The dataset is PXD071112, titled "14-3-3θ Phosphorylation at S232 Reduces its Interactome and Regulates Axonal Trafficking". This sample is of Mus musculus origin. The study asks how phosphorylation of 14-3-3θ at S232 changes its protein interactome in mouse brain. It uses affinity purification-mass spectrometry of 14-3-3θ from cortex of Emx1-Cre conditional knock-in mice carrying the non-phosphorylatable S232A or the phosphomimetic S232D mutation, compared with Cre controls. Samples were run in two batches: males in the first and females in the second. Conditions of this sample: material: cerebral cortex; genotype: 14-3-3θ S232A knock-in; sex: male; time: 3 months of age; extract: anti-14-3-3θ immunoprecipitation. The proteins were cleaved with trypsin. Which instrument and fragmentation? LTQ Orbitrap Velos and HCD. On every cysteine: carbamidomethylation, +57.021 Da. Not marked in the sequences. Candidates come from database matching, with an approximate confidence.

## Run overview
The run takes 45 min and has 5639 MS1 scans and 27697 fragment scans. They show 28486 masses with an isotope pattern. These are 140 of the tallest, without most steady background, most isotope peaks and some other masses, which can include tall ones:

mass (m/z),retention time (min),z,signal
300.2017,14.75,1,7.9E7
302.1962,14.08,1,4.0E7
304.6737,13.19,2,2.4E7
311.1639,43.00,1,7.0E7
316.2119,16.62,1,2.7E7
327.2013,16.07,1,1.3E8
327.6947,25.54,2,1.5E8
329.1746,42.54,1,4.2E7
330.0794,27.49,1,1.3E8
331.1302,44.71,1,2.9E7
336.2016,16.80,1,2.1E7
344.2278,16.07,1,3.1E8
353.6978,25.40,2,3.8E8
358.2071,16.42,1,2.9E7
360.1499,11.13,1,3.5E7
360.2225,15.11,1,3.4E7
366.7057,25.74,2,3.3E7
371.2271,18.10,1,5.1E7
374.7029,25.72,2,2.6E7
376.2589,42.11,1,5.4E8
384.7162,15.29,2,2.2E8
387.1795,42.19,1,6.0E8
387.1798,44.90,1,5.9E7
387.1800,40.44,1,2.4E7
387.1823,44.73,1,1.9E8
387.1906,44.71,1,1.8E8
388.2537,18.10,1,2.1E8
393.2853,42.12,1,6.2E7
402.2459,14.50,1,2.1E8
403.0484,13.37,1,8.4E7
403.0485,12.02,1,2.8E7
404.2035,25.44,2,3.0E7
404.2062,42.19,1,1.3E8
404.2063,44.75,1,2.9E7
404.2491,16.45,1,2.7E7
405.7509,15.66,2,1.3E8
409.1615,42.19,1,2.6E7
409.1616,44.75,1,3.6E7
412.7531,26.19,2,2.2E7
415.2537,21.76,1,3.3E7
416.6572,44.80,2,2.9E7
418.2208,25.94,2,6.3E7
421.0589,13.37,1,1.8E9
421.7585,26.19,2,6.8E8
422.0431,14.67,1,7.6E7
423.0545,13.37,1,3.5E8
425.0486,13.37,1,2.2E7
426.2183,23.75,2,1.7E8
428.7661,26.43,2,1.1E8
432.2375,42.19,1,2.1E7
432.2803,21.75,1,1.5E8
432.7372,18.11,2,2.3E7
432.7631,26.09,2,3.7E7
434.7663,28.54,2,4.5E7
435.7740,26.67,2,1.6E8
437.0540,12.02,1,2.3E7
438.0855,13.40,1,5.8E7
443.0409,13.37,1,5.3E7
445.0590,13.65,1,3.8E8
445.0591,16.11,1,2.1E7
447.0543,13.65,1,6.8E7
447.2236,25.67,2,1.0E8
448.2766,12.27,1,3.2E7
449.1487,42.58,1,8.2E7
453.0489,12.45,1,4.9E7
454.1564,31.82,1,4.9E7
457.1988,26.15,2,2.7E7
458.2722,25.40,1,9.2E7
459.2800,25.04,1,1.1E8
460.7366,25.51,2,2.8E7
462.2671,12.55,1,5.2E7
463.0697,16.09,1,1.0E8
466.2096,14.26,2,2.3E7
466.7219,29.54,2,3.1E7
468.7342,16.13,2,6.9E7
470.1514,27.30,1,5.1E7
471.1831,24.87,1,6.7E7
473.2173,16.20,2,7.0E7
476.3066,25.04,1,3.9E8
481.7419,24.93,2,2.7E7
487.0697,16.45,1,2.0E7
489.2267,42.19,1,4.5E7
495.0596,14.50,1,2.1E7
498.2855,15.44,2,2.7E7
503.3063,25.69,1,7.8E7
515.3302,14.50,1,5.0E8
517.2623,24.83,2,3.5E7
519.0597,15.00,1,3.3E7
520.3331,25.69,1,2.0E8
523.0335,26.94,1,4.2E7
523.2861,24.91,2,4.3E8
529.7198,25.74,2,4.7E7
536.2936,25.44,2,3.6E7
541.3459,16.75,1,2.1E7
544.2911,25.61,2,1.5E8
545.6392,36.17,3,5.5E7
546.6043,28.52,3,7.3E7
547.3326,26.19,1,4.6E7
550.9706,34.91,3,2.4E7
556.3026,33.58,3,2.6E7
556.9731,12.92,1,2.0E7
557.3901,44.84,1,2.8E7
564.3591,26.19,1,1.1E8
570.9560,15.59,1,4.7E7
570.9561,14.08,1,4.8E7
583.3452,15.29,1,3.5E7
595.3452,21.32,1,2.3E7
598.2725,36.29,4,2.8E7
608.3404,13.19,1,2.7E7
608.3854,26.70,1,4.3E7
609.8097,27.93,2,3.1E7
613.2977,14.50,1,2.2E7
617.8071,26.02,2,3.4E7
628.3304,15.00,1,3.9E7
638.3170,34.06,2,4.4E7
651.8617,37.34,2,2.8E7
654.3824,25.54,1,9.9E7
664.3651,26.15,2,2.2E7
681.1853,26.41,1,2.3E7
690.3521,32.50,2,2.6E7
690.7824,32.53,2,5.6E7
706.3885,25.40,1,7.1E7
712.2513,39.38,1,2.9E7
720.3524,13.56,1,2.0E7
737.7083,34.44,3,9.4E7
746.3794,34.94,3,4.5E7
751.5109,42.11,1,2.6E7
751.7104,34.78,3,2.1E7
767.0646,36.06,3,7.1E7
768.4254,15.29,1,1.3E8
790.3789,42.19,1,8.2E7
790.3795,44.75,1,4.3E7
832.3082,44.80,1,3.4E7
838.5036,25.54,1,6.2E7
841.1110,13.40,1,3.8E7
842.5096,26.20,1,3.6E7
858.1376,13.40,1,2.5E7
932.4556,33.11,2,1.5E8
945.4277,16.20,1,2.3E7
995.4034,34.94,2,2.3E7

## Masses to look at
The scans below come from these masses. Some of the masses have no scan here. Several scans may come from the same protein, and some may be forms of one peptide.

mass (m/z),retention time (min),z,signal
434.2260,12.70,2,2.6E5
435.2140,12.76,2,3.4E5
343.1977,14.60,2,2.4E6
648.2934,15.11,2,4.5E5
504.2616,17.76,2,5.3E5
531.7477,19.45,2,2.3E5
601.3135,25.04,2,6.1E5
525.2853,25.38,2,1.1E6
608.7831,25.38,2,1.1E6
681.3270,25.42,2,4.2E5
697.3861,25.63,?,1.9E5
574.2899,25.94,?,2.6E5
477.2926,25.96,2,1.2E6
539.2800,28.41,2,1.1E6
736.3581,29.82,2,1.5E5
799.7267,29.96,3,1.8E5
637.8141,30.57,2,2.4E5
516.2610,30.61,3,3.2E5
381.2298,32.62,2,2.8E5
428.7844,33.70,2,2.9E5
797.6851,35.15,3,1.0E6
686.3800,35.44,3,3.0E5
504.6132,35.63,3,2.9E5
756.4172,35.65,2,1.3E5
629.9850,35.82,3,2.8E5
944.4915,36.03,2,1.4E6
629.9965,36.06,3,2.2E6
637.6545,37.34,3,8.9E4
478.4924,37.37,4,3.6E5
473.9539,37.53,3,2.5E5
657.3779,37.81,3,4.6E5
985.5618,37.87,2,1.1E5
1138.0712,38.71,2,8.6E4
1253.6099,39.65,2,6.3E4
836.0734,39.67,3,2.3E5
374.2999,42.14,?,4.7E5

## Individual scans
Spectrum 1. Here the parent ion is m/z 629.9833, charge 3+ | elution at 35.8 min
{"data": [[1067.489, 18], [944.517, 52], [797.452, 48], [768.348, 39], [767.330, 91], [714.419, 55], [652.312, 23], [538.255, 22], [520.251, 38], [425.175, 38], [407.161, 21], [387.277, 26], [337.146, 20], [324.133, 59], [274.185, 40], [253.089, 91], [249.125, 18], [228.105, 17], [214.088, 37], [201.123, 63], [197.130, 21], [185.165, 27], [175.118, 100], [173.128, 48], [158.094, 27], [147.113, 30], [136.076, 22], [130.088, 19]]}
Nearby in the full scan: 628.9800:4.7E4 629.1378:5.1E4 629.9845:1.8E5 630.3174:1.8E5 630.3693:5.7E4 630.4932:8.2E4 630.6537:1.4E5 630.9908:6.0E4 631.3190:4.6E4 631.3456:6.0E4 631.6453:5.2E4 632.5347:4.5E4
Putative peptide: DHATLNDIFM(+15.99)NNVIVR
Posterior probability: 99%
Lower-ranked matches: none in contention
Assigned peaks: y_1-NH3+ = 158.09; y_1+ = 175.12; b_2+ = 253.09; y_2+ = 274.19; b_3+ = 324.13; y_3+ = 387.28; b_4-H2O+ = 407.16; b_4+ = 425.18; b_5-H2O+ = 520.25; b_5+ = 538.26; b_6+ = 652.31; y_6+ = 714.42; b_7+ = 767.33; y_7-CH4SO+ = 797.45

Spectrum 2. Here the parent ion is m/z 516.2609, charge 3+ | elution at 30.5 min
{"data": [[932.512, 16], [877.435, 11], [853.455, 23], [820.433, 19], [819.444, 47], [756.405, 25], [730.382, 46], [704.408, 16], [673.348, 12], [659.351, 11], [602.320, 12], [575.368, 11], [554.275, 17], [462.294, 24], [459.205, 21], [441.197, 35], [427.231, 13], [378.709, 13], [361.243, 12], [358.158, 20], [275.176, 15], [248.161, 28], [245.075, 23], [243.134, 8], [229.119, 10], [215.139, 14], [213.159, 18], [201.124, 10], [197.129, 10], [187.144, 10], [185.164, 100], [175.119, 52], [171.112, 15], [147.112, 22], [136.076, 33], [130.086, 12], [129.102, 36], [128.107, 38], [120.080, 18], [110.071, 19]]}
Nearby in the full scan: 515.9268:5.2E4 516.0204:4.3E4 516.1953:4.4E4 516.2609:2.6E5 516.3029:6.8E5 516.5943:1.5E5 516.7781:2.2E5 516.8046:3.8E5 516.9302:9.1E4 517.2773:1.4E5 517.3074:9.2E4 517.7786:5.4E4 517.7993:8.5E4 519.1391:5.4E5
Putative peptide: SGETGYVPPAYLHR
Posterior probability: 90%
Lower-ranked matches: none in contention
Assigned peaks: imm H = 110.07; imm Y = 136.08; y_1+ = 175.12; y_6++ = 378.71; y_7++ = 427.23; y_5+ = 659.35; y_6+ = 756.41; y_7+ = 853.46
Probably mixed in: VLDELTLTK, 2+, precursor 516.30. Ions: y_1+ = 147.11; b_2+ = 213.16; y_3+ = 361.24; y_5+ = 575.37; y_6+ = 704.41; y_8+ = 932.51

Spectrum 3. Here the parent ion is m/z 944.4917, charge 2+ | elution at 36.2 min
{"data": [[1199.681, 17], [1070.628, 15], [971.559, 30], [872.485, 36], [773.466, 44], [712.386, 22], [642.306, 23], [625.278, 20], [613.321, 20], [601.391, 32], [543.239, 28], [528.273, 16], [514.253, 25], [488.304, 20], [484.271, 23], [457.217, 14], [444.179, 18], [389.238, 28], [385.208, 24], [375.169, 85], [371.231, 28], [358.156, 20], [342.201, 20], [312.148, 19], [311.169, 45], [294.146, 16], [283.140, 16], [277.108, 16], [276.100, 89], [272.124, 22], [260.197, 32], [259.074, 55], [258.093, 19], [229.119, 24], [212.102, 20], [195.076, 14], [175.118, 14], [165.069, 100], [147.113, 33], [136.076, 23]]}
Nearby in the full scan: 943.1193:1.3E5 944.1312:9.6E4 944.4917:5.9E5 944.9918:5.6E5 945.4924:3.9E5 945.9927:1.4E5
Putative peptide: M(+15.99)QVNAEEVVVGDLVEIK
Posterior probability: 99%
Lower-ranked matches: none in contention
Assigned peaks: y_1+ = 147.11; b_2-CH4SO+ = 212.10; int. EV = 229.12; b_2-H2O+ = 258.09; b_2-NH3+ = 259.07; y_2+ = 260.20; int. VGD = 272.12; b_2+ = 276.10; b_3-CH4SO+ = 311.17; int. LVE = 342.20; int. EEV = 358.16; y_3-H2O+ = 371.23; b_3+ = 375.17; int. VGDL = 385.21; y_3+ = 389.24; y_4+ = 488.30; y_5+ = 601.39; y_9+ = 971.56; y_10+ = 1070.63; y_11+ = 1199.68

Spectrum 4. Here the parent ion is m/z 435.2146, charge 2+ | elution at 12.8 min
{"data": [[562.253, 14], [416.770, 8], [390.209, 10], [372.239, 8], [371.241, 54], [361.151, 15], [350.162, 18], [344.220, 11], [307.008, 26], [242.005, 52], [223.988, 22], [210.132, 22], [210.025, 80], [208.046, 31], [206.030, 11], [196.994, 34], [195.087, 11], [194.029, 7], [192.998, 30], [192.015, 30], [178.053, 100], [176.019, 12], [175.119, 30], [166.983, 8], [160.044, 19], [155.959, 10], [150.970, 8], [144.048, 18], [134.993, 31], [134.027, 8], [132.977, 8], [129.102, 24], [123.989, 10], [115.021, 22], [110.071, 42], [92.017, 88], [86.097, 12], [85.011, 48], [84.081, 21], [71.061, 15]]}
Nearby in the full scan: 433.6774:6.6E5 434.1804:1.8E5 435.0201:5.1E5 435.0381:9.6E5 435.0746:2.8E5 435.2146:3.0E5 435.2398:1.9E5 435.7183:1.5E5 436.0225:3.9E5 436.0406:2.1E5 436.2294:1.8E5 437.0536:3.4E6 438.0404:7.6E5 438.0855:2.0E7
Putative peptide: LGHGDTNR
Posterior probability: 90%
Lower-ranked matches: none in contention
Assigned peaks: imm L/I = 86.10; imm H = 110.07; y_1+ = 175.12; y_6++ = 350.16; y_3+ = 390.21; y_5+ = 562.25

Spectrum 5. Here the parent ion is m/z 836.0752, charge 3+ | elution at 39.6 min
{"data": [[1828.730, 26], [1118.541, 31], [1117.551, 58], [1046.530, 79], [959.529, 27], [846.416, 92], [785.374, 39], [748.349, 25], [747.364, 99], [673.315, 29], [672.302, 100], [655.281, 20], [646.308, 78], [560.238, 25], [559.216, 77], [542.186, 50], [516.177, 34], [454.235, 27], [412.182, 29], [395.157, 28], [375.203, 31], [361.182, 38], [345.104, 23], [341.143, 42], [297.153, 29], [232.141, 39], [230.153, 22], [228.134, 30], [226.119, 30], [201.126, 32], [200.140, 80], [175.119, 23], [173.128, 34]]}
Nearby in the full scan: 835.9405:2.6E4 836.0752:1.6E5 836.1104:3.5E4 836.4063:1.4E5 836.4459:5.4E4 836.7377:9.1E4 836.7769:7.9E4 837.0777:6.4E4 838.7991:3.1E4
Putative peptide: (+26.02)-QAADM(+15.99)ILLDDNFASIVTGVEEGR
Posterior probability: 90%
Lower-ranked matches: none in contention
Assigned peaks: y_1+ = 175.12; b_2+ = 226.12; y_2+ = 232.14; b_3+ = 297.15; int. DDN = 345.10; y_3+ = 361.18; b_4-NH3+ = 395.16; b_4+ = 412.18; b_5-NH3+ = 542.19; b_5+ = 559.22; y_6+ = 646.31; b_6-NH3+ = 655.28; b_6+ = 672.30; y_7+ = 747.36; b_7+ = 785.37; y_8+ = 846.42; y_9+ = 959.53; y_10+ = 1046.53

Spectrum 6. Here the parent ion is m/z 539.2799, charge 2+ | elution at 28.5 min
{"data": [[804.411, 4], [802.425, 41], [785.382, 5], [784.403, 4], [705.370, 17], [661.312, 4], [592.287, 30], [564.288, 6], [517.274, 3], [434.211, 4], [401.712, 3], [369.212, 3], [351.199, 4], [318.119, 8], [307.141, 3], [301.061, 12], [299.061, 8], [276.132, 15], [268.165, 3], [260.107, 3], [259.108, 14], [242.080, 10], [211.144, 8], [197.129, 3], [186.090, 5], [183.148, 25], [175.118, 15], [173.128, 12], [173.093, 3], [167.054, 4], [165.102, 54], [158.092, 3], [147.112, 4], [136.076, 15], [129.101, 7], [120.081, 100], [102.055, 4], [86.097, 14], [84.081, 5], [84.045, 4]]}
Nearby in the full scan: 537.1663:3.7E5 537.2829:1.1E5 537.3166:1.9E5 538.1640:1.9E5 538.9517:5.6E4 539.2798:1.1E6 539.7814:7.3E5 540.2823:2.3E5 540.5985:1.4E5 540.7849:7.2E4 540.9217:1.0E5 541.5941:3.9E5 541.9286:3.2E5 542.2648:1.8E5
Putative peptide: FQPLGTVCR
Posterior probability: 99%
Lower-ranked matches: none in contention
Assigned peaks: imm Q-NH3 = 84.05; imm L/I = 86.10; imm F = 120.08; y_1-NH3+ = 158.09; y_1+ = 175.12; int. PL-CO = 183.15; int. PL = 211.14; b_2-NH3+ = 259.11; int. VC = 260.11; int. PLG = 268.17; b_2+ = 276.13; y_2-NH3+ = 318.12; int. PLGT = 369.21; y_7++ = 401.71; y_3+ = 434.21; y_5+ = 592.29; y_6+ = 705.37; y_7-H2O+ = 784.40; y_7+ = 802.43

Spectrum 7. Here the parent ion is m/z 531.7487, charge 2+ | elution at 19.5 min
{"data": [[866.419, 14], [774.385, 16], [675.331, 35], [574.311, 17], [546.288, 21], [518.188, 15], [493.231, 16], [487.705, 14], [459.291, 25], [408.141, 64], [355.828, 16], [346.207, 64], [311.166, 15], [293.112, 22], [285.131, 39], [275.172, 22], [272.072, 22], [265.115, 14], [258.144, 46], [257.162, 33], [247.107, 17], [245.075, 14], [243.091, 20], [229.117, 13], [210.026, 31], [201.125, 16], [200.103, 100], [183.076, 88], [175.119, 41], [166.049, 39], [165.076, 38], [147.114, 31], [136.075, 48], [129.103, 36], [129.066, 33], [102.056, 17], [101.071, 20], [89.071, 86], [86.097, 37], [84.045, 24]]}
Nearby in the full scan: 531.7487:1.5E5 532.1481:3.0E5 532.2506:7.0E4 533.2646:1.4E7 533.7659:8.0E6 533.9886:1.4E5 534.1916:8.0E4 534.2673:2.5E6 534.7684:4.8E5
Putative peptide: QCVEEIER
Posterior probability: 98%
Lower-ranked matches: none in contention
Assigned peaks: imm E-H2O = 84.05; imm L/I = 86.10; a_1+ = 101.07; imm E = 102.06; y_1+ = 175.12; b_2-NH3+ = 272.07; y_4+ = 546.29; y_5+ = 675.33; y_6+ = 774.39

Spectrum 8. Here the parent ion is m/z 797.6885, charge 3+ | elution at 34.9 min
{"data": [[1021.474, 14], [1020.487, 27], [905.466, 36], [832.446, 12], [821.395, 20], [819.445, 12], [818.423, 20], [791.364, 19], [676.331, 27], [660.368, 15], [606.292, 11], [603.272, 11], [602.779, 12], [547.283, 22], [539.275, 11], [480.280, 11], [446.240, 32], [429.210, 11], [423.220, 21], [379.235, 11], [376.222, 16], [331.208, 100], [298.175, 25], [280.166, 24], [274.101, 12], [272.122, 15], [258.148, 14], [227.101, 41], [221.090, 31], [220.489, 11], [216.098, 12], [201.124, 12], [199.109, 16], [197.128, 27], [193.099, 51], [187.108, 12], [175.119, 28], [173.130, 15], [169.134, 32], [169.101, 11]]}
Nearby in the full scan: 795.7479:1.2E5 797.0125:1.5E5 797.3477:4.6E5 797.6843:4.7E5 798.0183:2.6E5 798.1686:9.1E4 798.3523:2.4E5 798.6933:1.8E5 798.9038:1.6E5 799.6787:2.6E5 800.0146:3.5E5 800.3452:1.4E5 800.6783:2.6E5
Putative peptide: no reliable match

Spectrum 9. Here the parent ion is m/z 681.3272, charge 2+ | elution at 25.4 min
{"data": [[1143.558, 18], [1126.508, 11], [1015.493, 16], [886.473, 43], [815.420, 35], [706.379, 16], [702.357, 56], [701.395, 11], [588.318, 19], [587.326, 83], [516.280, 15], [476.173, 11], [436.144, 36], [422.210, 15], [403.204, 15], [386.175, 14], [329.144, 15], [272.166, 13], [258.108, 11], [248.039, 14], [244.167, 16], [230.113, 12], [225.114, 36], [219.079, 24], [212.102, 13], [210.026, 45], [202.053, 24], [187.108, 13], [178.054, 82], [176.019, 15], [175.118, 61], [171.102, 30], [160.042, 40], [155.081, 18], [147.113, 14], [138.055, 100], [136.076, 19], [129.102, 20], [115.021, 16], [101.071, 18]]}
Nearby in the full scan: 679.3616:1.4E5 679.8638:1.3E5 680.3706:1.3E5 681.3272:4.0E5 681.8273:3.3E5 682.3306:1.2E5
Putative peptide: AM(+15.99)QEAIDAINNR
Posterior probability: 99%
Lower-ranked matches: none in contention
Assigned peaks: imm Q = 101.07; b_2-CH4SO+ = 155.08; y_1+ = 175.12; b_2+ = 219.08; int. QEA = 329.14; y_3-NH3+ = 386.18; y_3+ = 403.20; b_4+ = 476.17; y_4+ = 516.28; y_5+ = 587.33; y_6+ = 702.36; y_8+ = 886.47; y_10+ = 1143.56

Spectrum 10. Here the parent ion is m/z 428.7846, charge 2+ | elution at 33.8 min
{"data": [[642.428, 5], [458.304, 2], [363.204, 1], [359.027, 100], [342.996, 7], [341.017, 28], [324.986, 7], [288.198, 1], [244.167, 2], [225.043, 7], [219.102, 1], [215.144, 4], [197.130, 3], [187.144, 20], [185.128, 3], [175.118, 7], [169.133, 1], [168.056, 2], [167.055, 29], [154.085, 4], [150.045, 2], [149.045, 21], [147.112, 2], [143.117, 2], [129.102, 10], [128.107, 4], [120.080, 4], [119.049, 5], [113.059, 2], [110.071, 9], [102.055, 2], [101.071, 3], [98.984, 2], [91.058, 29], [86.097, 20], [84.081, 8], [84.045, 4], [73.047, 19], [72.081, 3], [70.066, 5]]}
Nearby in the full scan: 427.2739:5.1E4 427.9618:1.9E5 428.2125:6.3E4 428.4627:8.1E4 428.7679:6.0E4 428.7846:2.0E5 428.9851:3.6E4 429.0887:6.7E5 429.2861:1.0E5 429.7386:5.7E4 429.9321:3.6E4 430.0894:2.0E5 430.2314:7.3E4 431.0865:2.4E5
Putative peptide: TIALLIGR
Posterior probability: 90%
Lower-ranked matches: none in contention
Assigned peaks: imm L/I = 86.10; y_1+ = 175.12; a_2+ = 187.14; b_2-H2O+ = 197.13; y_4+ = 458.30; y_6+ = 642.43

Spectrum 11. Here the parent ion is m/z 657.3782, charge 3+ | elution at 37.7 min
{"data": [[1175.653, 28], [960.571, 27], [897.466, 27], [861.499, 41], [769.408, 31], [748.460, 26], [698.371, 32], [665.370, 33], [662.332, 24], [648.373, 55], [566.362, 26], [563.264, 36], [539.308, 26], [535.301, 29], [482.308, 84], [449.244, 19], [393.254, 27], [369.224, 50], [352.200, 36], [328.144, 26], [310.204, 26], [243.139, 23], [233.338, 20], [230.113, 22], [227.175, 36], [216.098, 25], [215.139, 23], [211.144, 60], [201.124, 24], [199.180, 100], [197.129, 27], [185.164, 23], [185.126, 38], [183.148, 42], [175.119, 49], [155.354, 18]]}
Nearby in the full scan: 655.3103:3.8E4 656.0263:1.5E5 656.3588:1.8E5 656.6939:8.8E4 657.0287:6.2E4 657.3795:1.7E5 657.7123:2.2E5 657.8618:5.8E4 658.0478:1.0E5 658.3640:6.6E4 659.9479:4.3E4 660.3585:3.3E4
Putative peptide: VGHQLIVNVLQATDLPPR
Posterior probability: 99%
Lower-ranked matches: none in contention
Assigned peaks: y_1+ = 175.12; y_3-NH3+ = 352.20; y_3+ = 369.22; y_8++ = 449.24; y_4+ = 482.31; b_5+ = 535.30; b_6+ = 648.37; y_6+ = 698.37; y_7+ = 769.41; b_8+ = 861.50; y_8+ = 897.47; b_9+ = 960.57

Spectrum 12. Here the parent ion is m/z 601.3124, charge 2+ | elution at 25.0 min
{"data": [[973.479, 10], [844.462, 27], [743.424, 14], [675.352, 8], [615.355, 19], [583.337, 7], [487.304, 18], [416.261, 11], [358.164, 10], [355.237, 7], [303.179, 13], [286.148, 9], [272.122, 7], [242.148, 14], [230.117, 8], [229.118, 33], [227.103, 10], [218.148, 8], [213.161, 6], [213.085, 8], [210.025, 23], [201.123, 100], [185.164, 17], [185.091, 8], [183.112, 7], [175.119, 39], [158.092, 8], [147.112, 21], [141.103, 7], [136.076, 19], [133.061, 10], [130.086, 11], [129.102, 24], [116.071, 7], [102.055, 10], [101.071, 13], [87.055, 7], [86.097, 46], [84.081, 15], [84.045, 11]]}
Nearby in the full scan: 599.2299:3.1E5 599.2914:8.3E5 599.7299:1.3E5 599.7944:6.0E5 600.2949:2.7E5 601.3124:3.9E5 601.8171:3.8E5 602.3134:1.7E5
Putative peptide: DLETQQALQR
Posterior probability: 99%
Lower-ranked matches: none in contention
Assigned peaks: imm E-H2O = 84.05; imm L/I = 86.10; imm Q = 101.07; imm E = 102.06; y_1-NH3+ = 158.09; y_1+ = 175.12; a_2+ = 201.12; b_2+ = 229.12; int. LQ = 242.15; y_2-NH3+ = 286.15; y_2+ = 303.18; b_3+ = 358.16; y_3+ = 416.26; y_4+ = 487.30; y_5+ = 615.36; y_6+ = 743.42; y_7+ = 844.46

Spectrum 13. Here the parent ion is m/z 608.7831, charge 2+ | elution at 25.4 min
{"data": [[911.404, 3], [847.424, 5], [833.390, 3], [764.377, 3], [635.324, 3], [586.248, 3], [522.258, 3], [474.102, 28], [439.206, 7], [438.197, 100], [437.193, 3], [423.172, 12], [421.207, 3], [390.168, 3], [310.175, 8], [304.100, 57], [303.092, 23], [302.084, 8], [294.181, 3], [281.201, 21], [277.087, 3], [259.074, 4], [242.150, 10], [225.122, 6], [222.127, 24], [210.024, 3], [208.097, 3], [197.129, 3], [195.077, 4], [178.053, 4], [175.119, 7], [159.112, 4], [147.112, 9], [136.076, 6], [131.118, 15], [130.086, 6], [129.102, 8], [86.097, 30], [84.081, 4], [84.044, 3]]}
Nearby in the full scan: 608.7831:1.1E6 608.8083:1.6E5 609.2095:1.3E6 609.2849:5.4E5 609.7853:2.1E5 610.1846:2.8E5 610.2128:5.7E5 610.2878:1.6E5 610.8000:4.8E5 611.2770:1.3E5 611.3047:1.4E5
Putative peptide: LQM(+15.99)ELM(+15.99)EYK
Posterior probability: 99%
Lower-ranked matches: none in contention
Assigned peaks: imm E-H2O = 84.04; imm K-NH3 = 84.08; imm L/I = 86.10; y_1-H2O+ = 129.10; y_1-NH3+ = 130.09; imm Y = 136.08; y_1+ = 147.11; b_2-NH3+ = 225.12; b_2+ = 242.15; y_2+ = 310.18; y_3-H2O+ = 421.21; y_4-CH4SO+ = 522.26; y_4+ = 586.25

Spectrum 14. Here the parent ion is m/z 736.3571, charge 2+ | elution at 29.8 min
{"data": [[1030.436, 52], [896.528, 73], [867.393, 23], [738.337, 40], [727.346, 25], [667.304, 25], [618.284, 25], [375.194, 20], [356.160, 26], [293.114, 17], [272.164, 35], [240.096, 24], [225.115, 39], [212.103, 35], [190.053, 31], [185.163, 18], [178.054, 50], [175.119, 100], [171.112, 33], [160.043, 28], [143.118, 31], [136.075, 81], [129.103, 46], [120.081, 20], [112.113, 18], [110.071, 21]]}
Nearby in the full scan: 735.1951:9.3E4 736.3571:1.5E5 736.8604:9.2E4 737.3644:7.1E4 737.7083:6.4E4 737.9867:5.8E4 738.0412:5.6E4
Putative peptide: VATGLYEAYEAER
Posterior probability: 99%
Lower-ranked matches: none in contention
Assigned peaks: imm Y = 136.08; a_2+ = 143.12; b_2+ = 171.11; y_1+ = 175.12; b_3+ = 272.16; int. YE = 293.11; y_3+ = 375.19; y_5+ = 667.30; precursor-H2O++ = 727.35; y_6+ = 738.34; y_7+ = 867.39; y_8+ = 1030.44

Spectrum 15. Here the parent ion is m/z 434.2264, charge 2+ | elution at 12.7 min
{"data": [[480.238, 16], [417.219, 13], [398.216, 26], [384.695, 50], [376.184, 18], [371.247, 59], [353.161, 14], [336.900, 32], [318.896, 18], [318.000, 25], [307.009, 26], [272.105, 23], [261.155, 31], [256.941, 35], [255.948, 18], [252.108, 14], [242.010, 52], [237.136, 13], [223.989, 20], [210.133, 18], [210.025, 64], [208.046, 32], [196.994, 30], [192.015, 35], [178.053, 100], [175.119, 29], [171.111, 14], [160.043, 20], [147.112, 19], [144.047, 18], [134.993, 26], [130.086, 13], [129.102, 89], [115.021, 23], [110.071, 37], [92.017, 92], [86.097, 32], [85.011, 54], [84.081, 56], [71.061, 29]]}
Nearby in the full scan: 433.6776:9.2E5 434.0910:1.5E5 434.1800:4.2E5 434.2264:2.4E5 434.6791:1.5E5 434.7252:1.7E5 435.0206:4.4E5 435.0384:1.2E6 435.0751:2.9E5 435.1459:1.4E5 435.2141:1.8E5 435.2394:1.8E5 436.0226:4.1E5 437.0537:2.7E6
Putative peptide: LEAHQNR
Posterior probability: 80%
Lower-ranked matches: another sequence or form (20%)
Assigned peaks: imm L/I = 86.10; imm H = 110.07; y_1+ = 175.12; y_3+ = 417.22

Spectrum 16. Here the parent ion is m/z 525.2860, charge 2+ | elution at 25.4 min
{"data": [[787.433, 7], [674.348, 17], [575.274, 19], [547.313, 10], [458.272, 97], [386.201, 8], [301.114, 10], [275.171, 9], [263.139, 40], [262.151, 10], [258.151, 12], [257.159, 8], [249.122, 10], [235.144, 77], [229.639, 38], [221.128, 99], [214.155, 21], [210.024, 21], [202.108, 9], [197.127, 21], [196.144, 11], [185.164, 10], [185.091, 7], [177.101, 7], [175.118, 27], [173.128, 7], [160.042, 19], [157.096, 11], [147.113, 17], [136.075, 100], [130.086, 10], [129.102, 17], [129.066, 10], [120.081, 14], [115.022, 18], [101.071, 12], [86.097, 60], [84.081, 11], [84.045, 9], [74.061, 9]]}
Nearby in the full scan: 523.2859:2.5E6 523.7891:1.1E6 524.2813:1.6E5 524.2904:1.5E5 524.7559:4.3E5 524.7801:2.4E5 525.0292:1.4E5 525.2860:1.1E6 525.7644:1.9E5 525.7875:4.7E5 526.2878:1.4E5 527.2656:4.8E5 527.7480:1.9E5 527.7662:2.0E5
Putative peptide: VYLVGNEQK
Posterior probability: 99%
Lower-ranked matches: none in contention
Assigned peaks: imm E-H2O = 84.05; imm K-NH3 = 84.08; imm L/I = 86.10; imm Q = 101.07; y_1-H2O+ = 129.10; y_1-NH3+ = 130.09; imm Y = 136.08; y_1+ = 147.11; a_2+ = 235.14; y_2-H2O+ = 257.16; b_2+ = 263.14; y_2+ = 275.17; int. GNE = 301.11; y_3-H2O+ = 386.20; y_5+ = 575.27; y_6+ = 674.35; y_7+ = 787.43

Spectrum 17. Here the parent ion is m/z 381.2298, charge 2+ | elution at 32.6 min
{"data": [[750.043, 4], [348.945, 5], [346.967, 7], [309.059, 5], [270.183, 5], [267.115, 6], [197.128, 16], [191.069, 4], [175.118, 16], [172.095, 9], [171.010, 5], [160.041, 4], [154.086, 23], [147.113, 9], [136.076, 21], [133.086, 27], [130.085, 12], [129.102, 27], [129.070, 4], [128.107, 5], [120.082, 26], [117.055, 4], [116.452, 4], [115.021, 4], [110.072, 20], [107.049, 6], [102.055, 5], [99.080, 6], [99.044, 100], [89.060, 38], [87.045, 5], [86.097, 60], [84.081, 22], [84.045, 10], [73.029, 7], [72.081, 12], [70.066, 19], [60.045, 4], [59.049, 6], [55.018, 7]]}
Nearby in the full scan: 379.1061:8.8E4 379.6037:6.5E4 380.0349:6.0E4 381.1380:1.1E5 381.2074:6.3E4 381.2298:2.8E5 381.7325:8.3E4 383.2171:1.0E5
Putative peptide: no reliable match

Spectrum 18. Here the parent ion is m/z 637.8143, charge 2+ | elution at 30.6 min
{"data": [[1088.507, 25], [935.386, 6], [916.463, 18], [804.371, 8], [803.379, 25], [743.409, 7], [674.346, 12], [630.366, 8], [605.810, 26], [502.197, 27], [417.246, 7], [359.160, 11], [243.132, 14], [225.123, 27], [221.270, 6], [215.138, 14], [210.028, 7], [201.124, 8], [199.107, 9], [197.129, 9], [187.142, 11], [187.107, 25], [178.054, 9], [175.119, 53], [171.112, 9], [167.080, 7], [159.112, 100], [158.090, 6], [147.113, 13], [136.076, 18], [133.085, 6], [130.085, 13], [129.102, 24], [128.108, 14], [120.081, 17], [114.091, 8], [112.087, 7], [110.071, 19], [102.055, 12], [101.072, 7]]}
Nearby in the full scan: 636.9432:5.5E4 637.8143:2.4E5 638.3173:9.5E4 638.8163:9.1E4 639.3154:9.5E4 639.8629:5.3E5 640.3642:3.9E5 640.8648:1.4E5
Putative peptide: SVGDIEQELER
Posterior probability: 99%
Lower-ranked matches: none in contention
Assigned peaks: imm Q = 101.07; imm E = 102.06; imm R-NH3 = 112.09; y_1-NH3+ = 158.09; a_2+ = 159.11; y_1+ = 175.12; b_2+ = 187.11; int. IE-CO = 215.14; int. IE-H2O = 225.12; int. IE = 243.13; b_4+ = 359.16; y_3+ = 417.25; y_5+ = 674.35; y_6+ = 803.38; y_7+ = 916.46; y_9+ = 1088.51

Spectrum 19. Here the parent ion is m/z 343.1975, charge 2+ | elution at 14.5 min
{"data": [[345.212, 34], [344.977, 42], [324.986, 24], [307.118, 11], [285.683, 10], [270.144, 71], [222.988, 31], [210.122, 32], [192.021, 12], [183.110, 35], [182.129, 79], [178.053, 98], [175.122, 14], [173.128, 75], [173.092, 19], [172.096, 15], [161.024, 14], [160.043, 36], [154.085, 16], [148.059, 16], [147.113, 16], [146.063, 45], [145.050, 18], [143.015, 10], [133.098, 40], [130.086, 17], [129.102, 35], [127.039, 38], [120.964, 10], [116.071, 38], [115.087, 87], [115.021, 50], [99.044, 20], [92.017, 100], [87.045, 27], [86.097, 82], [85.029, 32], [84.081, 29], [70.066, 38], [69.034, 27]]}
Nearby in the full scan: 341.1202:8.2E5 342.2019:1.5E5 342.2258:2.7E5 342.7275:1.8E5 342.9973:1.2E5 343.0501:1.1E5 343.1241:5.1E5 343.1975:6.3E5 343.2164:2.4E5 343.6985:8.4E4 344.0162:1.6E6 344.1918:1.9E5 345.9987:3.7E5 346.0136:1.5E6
Putative peptide: TPAAPTK
Posterior probability: 75%
Lower-ranked matches: another sequence or form (25%)
Assigned peaks: imm P = 70.07; imm K-NH3 = 84.08; y_1-H2O+ = 129.10; y_1-NH3+ = 130.09; y_1+ = 147.11; b_3+ = 270.14; y_3+ = 345.21

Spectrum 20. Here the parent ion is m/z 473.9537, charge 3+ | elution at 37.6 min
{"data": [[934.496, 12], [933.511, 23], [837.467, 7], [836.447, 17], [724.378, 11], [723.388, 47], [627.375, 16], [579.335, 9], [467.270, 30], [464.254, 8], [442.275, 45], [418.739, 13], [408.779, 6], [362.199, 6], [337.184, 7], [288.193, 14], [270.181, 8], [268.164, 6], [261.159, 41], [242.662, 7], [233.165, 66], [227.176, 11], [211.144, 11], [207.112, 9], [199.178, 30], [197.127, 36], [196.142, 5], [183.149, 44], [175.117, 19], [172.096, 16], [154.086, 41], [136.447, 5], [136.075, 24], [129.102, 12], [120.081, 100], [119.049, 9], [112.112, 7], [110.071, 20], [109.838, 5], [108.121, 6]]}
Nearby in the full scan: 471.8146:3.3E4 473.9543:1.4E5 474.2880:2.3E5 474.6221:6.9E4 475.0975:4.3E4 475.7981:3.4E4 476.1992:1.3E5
Putative peptide: FLIIPLGSHPVAR
Posterior probability: 99%
Lower-ranked matches: none in contention
Assigned peaks: imm H = 110.07; imm F = 120.08; y_1+ = 175.12; int. IP-CO = 183.15; int. PV = 197.13; int. IP = 211.14; int. LI = 227.18; a_2+ = 233.17; b_2+ = 261.16; int. PLG = 268.16; y_7++ = 362.20; y_8++ = 418.74; y_4+ = 442.28; y_9++ = 467.27; y_5+ = 579.34; y_7+ = 723.39; y_9+ = 933.51

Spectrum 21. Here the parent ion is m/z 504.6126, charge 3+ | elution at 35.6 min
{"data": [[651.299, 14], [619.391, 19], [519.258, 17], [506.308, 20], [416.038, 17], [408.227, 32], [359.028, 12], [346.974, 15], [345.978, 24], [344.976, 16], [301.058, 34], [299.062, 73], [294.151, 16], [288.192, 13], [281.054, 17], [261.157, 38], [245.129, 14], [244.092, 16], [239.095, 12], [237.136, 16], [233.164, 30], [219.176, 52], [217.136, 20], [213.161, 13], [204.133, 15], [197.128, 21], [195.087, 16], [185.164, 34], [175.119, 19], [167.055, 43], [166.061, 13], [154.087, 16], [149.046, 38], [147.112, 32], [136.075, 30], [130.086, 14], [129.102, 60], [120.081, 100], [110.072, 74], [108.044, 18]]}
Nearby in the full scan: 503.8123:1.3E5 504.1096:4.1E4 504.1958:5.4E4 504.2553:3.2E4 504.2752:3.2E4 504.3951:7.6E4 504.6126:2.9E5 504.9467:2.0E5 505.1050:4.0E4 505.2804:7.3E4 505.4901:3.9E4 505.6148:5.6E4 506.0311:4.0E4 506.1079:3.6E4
Putative peptide: LVVHGLLEDQFGGK
Posterior probability: 99%
Lower-ranked matches: none in contention
Assigned peaks: imm H = 110.07; imm F = 120.08; y_1-H2O+ = 129.10; y_1-NH3+ = 130.09; y_1+ = 147.11; a_2+ = 185.16; y_2+ = 204.13; b_2+ = 213.16; y_3+ = 261.16; y_4+ = 408.23; b_5+ = 506.31; y_5-NH3+ = 519.26; b_6+ = 619.39; y_6+ = 651.30

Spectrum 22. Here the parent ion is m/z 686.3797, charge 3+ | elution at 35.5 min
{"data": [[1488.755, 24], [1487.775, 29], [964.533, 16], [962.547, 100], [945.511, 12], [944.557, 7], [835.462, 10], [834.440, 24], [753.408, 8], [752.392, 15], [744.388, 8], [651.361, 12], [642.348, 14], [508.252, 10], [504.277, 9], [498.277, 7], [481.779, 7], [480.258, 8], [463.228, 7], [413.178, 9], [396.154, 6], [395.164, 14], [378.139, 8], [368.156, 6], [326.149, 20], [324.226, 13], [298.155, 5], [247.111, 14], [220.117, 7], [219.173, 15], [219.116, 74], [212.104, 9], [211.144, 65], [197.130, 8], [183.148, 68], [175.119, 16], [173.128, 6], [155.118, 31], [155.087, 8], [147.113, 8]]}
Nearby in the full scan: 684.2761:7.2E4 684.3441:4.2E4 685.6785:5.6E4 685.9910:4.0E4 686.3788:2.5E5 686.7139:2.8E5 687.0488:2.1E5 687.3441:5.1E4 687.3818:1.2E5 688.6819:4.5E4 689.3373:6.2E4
Putative peptide: M(+15.99)VPIIPGGNSIPLTFSNRK
Posterior probability: 90%
Lower-ranked matches: none in contention
Assigned peaks: y_1+ = 147.11; int. PI-CO = 183.15; int. VP = 197.13; int. PI = 211.14; int. PGG = 212.10; a_2+ = 219.12; b_2+ = 247.11; int. PII = 324.23; b_3-H2O+ = 326.15; int. PGGNS = 413.18; y_8++ = 481.78; y_5+ = 651.36; y_14++ = 744.39; y_6+ = 752.39; y_8-NH3+ = 945.51; y_8+ = 962.55; y_14+ = 1487.78

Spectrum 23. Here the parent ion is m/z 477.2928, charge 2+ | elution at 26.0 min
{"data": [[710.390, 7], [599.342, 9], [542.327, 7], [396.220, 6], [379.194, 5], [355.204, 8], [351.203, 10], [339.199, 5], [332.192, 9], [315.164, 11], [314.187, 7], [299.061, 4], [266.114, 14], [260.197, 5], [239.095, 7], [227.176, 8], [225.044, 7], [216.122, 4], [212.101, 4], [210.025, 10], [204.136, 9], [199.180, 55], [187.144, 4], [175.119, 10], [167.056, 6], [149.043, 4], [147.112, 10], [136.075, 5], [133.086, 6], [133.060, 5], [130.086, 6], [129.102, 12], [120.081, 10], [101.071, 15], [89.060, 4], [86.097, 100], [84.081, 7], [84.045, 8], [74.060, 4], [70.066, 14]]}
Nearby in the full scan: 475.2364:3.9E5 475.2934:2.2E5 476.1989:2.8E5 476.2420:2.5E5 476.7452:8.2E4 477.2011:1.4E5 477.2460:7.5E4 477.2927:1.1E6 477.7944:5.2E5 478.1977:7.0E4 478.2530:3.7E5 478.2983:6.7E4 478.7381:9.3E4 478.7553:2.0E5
Putative peptide: LIQGPLQGK
Posterior probability: 99%
Lower-ranked matches: none in contention
Assigned peaks: imm P = 70.07; imm Q-NH3 = 84.05; imm K-NH3 = 84.08; imm L/I = 86.10; imm Q = 101.07; y_1-H2O+ = 129.10; y_1-NH3+ = 130.09; y_1+ = 147.11; a_2+ = 199.18; y_2+ = 204.14; b_2+ = 227.18; y_3-NH3+ = 315.16; y_3+ = 332.19; int. PLQ = 339.20; int. IQGP = 396.22; y_5+ = 542.33; y_6+ = 599.34; y_7-NH3+ = 710.39

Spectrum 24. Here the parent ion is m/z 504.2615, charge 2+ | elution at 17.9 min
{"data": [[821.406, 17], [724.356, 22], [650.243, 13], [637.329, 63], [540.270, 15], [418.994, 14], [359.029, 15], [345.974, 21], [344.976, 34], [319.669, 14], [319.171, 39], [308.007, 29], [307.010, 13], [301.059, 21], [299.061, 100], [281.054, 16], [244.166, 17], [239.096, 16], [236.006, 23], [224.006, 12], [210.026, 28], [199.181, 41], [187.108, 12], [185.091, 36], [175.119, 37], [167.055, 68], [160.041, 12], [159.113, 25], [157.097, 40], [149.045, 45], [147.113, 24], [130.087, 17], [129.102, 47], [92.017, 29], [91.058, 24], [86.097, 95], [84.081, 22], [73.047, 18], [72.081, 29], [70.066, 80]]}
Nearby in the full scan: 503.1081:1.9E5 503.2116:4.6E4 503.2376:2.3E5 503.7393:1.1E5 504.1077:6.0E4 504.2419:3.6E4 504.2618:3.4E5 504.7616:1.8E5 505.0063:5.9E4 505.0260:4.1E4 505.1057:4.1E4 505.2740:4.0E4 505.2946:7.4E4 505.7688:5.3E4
Putative peptide: VSPSPTTYR
Posterior probability: 99%
Lower-ranked matches: none in contention
Assigned peaks: imm P = 70.07; imm V = 72.08; a_2+ = 159.11; y_1+ = 175.12; b_2+ = 187.11; y_5++ = 319.17; y_4+ = 540.27; y_5+ = 637.33; y_6+ = 724.36; y_7+ = 821.41

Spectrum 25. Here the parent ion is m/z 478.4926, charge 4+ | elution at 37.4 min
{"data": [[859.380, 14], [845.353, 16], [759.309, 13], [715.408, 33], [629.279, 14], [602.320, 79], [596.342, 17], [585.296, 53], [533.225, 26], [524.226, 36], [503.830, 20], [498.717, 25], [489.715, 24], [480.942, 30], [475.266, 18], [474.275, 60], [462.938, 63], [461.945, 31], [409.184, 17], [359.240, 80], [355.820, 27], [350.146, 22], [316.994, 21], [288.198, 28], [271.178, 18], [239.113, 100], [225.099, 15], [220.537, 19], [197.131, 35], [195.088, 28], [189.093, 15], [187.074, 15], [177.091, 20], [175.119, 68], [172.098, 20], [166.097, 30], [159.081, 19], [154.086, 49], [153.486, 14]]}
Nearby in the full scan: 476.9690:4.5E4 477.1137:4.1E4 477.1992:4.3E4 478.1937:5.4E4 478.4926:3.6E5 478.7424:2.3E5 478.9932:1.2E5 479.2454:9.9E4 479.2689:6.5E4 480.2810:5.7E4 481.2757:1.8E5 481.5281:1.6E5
Putative peptide: HTPSSHPDHSLLQDALR
Posterior probability: 99%
Lower-ranked matches: none in contention
Assigned peaks: y_1+ = 175.12; int. SH = 225.10; b_2+ = 239.11; y_2-NH3+ = 271.18; y_2+ = 288.20; int. HPD = 350.15; y_3+ = 359.24; int. PSSH = 409.18; y_4+ = 474.28; b_9-H2O++ = 489.72; b_9++ = 498.72; b_10-H2O++ = 533.23; y_5-NH3+ = 585.30; y_5+ = 602.32; b_6-H2O+ = 629.28; y_6+ = 715.41; b_8+ = 859.38

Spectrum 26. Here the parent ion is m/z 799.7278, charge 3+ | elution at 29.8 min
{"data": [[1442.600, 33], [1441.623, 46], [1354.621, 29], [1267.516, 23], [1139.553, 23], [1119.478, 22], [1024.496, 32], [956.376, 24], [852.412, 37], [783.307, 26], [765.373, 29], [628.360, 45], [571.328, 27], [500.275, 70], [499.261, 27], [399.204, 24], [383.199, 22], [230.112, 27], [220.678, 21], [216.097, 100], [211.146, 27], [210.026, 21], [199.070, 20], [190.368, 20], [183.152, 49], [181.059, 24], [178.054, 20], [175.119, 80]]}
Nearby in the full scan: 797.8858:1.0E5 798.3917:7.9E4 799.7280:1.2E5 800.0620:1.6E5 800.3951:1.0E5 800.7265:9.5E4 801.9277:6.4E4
Putative peptide: SQTPLSTAAVSSQDTASHGAPLDR
Posterior probability: 90%
Lower-ranked matches: none in contention
Assigned peaks: y_1+ = 175.12; b_2-NH3+ = 199.07; b_2+ = 216.10; y_7++ = 383.20; y_4+ = 500.28; y_5+ = 571.33; y_11+ = 1139.55; y_13+ = 1354.62

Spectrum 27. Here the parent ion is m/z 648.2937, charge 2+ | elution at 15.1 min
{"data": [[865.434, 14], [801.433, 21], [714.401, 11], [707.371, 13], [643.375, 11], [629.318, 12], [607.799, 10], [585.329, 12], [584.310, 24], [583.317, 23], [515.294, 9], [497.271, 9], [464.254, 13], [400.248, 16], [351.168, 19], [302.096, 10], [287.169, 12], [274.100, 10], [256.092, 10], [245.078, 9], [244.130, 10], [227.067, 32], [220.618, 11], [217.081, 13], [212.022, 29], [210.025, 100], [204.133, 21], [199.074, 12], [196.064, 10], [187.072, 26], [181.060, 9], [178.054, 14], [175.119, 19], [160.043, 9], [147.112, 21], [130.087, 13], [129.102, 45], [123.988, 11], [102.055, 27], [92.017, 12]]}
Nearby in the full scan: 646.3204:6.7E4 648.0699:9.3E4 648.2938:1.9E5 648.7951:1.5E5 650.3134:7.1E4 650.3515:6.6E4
Putative peptide: EDGESADKLM(+15.99)GK
Posterior probability: 99%
Lower-ranked matches: none in contention
Assigned peaks: a_1+ = 102.06; y_1-H2O+ = 129.10; y_1-NH3+ = 130.09; y_1+ = 147.11; y_2+ = 204.13; a_2+ = 217.08; b_2-H2O+ = 227.07; b_2+ = 245.08; a_3+ = 274.10; y_3-CH4SO+ = 287.17; b_3+ = 302.10; y_3+ = 351.17; y_4+ = 464.25; y_6-CH4SO+ = 643.38; y_6+ = 707.37; y_8+ = 865.43

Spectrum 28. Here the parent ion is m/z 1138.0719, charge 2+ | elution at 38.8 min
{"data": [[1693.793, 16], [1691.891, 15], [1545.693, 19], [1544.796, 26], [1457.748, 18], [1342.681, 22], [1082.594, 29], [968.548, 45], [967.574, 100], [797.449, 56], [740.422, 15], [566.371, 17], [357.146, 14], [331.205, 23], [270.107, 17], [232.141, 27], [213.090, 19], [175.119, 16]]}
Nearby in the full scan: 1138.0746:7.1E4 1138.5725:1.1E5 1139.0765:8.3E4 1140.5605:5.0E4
Putative peptide: VGPDSQFSDFLDGLGPAQLVGR
Posterior probability: 90%
Lower-ranked matches: none in contention
Assigned peaks: y_1+ = 175.12; y_2+ = 232.14; int. GPD = 270.11; y_3+ = 331.21; y_8+ = 797.45; y_10+ = 967.57; y_11+ = 1082.59; y_14+ = 1457.75; y_15+ = 1544.80; y_16+ = 1691.89

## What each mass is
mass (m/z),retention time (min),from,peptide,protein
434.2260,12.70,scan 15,LEAHQNR (uncertain),"Herc1, if the peptide is right"
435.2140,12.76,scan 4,LGHGDTNR,Herc1
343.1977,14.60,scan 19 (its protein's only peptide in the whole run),TPAAPTK (uncertain),"Gabra3, if the peptide is right (rests on one peptide)"
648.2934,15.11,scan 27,EDGESADKLM(+15.99)GK,Bcr
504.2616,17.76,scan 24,VSPSPTTYR,Bcr
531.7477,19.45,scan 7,QCVEEIER,Bcr
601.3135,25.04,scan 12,DLETQQALQR,Mprip
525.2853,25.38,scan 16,VYLVGNEQK,Rgs14
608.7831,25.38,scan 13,LQM(+15.99)ELM(+15.99)EYK,Kif21b (or a close relative)
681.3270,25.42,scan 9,AM(+15.99)QEAIDAINNR,Kif21b
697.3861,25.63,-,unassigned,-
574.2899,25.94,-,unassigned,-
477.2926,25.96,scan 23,LIQGPLQGK,Herc1
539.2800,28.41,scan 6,FQPLGTVCR,Adam22
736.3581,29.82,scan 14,VATGLYEAYEAER,Ccdc177
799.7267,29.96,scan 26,SQTPLSTAAVSSQDTASHGAPLDR,Rims1
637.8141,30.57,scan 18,SVGDIEQELER,Bcr
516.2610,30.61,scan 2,SGETGYVPPAYLHR,Nckipsd
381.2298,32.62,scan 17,unassigned,-
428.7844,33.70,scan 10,TIALLIGR,Herc1
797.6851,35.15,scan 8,unassigned,-
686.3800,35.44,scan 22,M(+15.99)VPIIPGGNSIPLTFSNRK,Herc1
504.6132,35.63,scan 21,LVVHGLLEDQFGGK,Herc1
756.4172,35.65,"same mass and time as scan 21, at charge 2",LVVHGLLEDQFGGK,Herc1
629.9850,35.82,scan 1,DHATLNDIFM(+15.99)NNVIVR,Srgap3
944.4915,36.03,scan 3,M(+15.99)QVNAEEVVVGDLVEIK,Atp1a3
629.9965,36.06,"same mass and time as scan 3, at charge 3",M(+15.99)QVNAEEVVVGDLVEIK,Atp1a3
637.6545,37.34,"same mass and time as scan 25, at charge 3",HTPSSHPDHSLLQDALR,Bcr
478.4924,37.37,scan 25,HTPSSHPDHSLLQDALR,Bcr
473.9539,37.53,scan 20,FLIIPLGSHPVAR,Pacs2
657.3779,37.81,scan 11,VGHQLIVNVLQATDLPPR,Rims1
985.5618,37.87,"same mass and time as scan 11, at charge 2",VGHQLIVNVLQATDLPPR,Rims1
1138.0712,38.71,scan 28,VGPDSQFSDFLDGLGPAQLVGR,Rims1
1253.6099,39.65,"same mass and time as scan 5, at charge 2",(+26.02)-QAADM(+15.99)ILLDDNFASIVTGVEEGR,Atp1a3 (or a close relative)
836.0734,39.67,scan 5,(+26.02)-QAADM(+15.99)ILLDDNFASIVTGVEEGR,Atp1a3 (or a close relative)
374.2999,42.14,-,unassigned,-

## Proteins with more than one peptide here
- Scans 3 and 5: 2 peptides of Sodium/potassium-transporting ATPase subunit alpha-3 (Atp1a3, Q6PIC6). These scans cover residues 168-184 and 734-756 of its 1013 residues. 1 of the peptides could also come from a close relative.
- Scans 4, 10, 21, 22 and 23: 5 peptides of HECT-type E3 ubiquitin transferase (Herc1, E9PZP8). These scans cover residues 503-511, 594-601, 1144-1151, 2597-2610 and 4661-4679 of its 4859 residues. Scan 15 may belong here too.
- Scans 7, 18, 24, 25 and 27: 5 peptides of Breakpoint cluster region protein (Bcr, Q6PAJ1). These scans cover residues 27-37, 355-363, 662-678, 988-999 and 1072-1079 of its 1270 residues.
- Scans 9 and 13: 2 peptides of Kinesin-like protein KIF21B (Kif21b, Q9QXL1). These scans cover residues 396-404 and 441-452 of its 1668 residues. 1 of the peptides could also come from a close relative.
- Scans 11, 26 and 28: 3 peptides of Regulating synaptic membrane exocytosis protein 1 (Rims1, Q99NE5). These scans cover residues 241-264, 590-607 and 1281-1302 of its 1463 residues.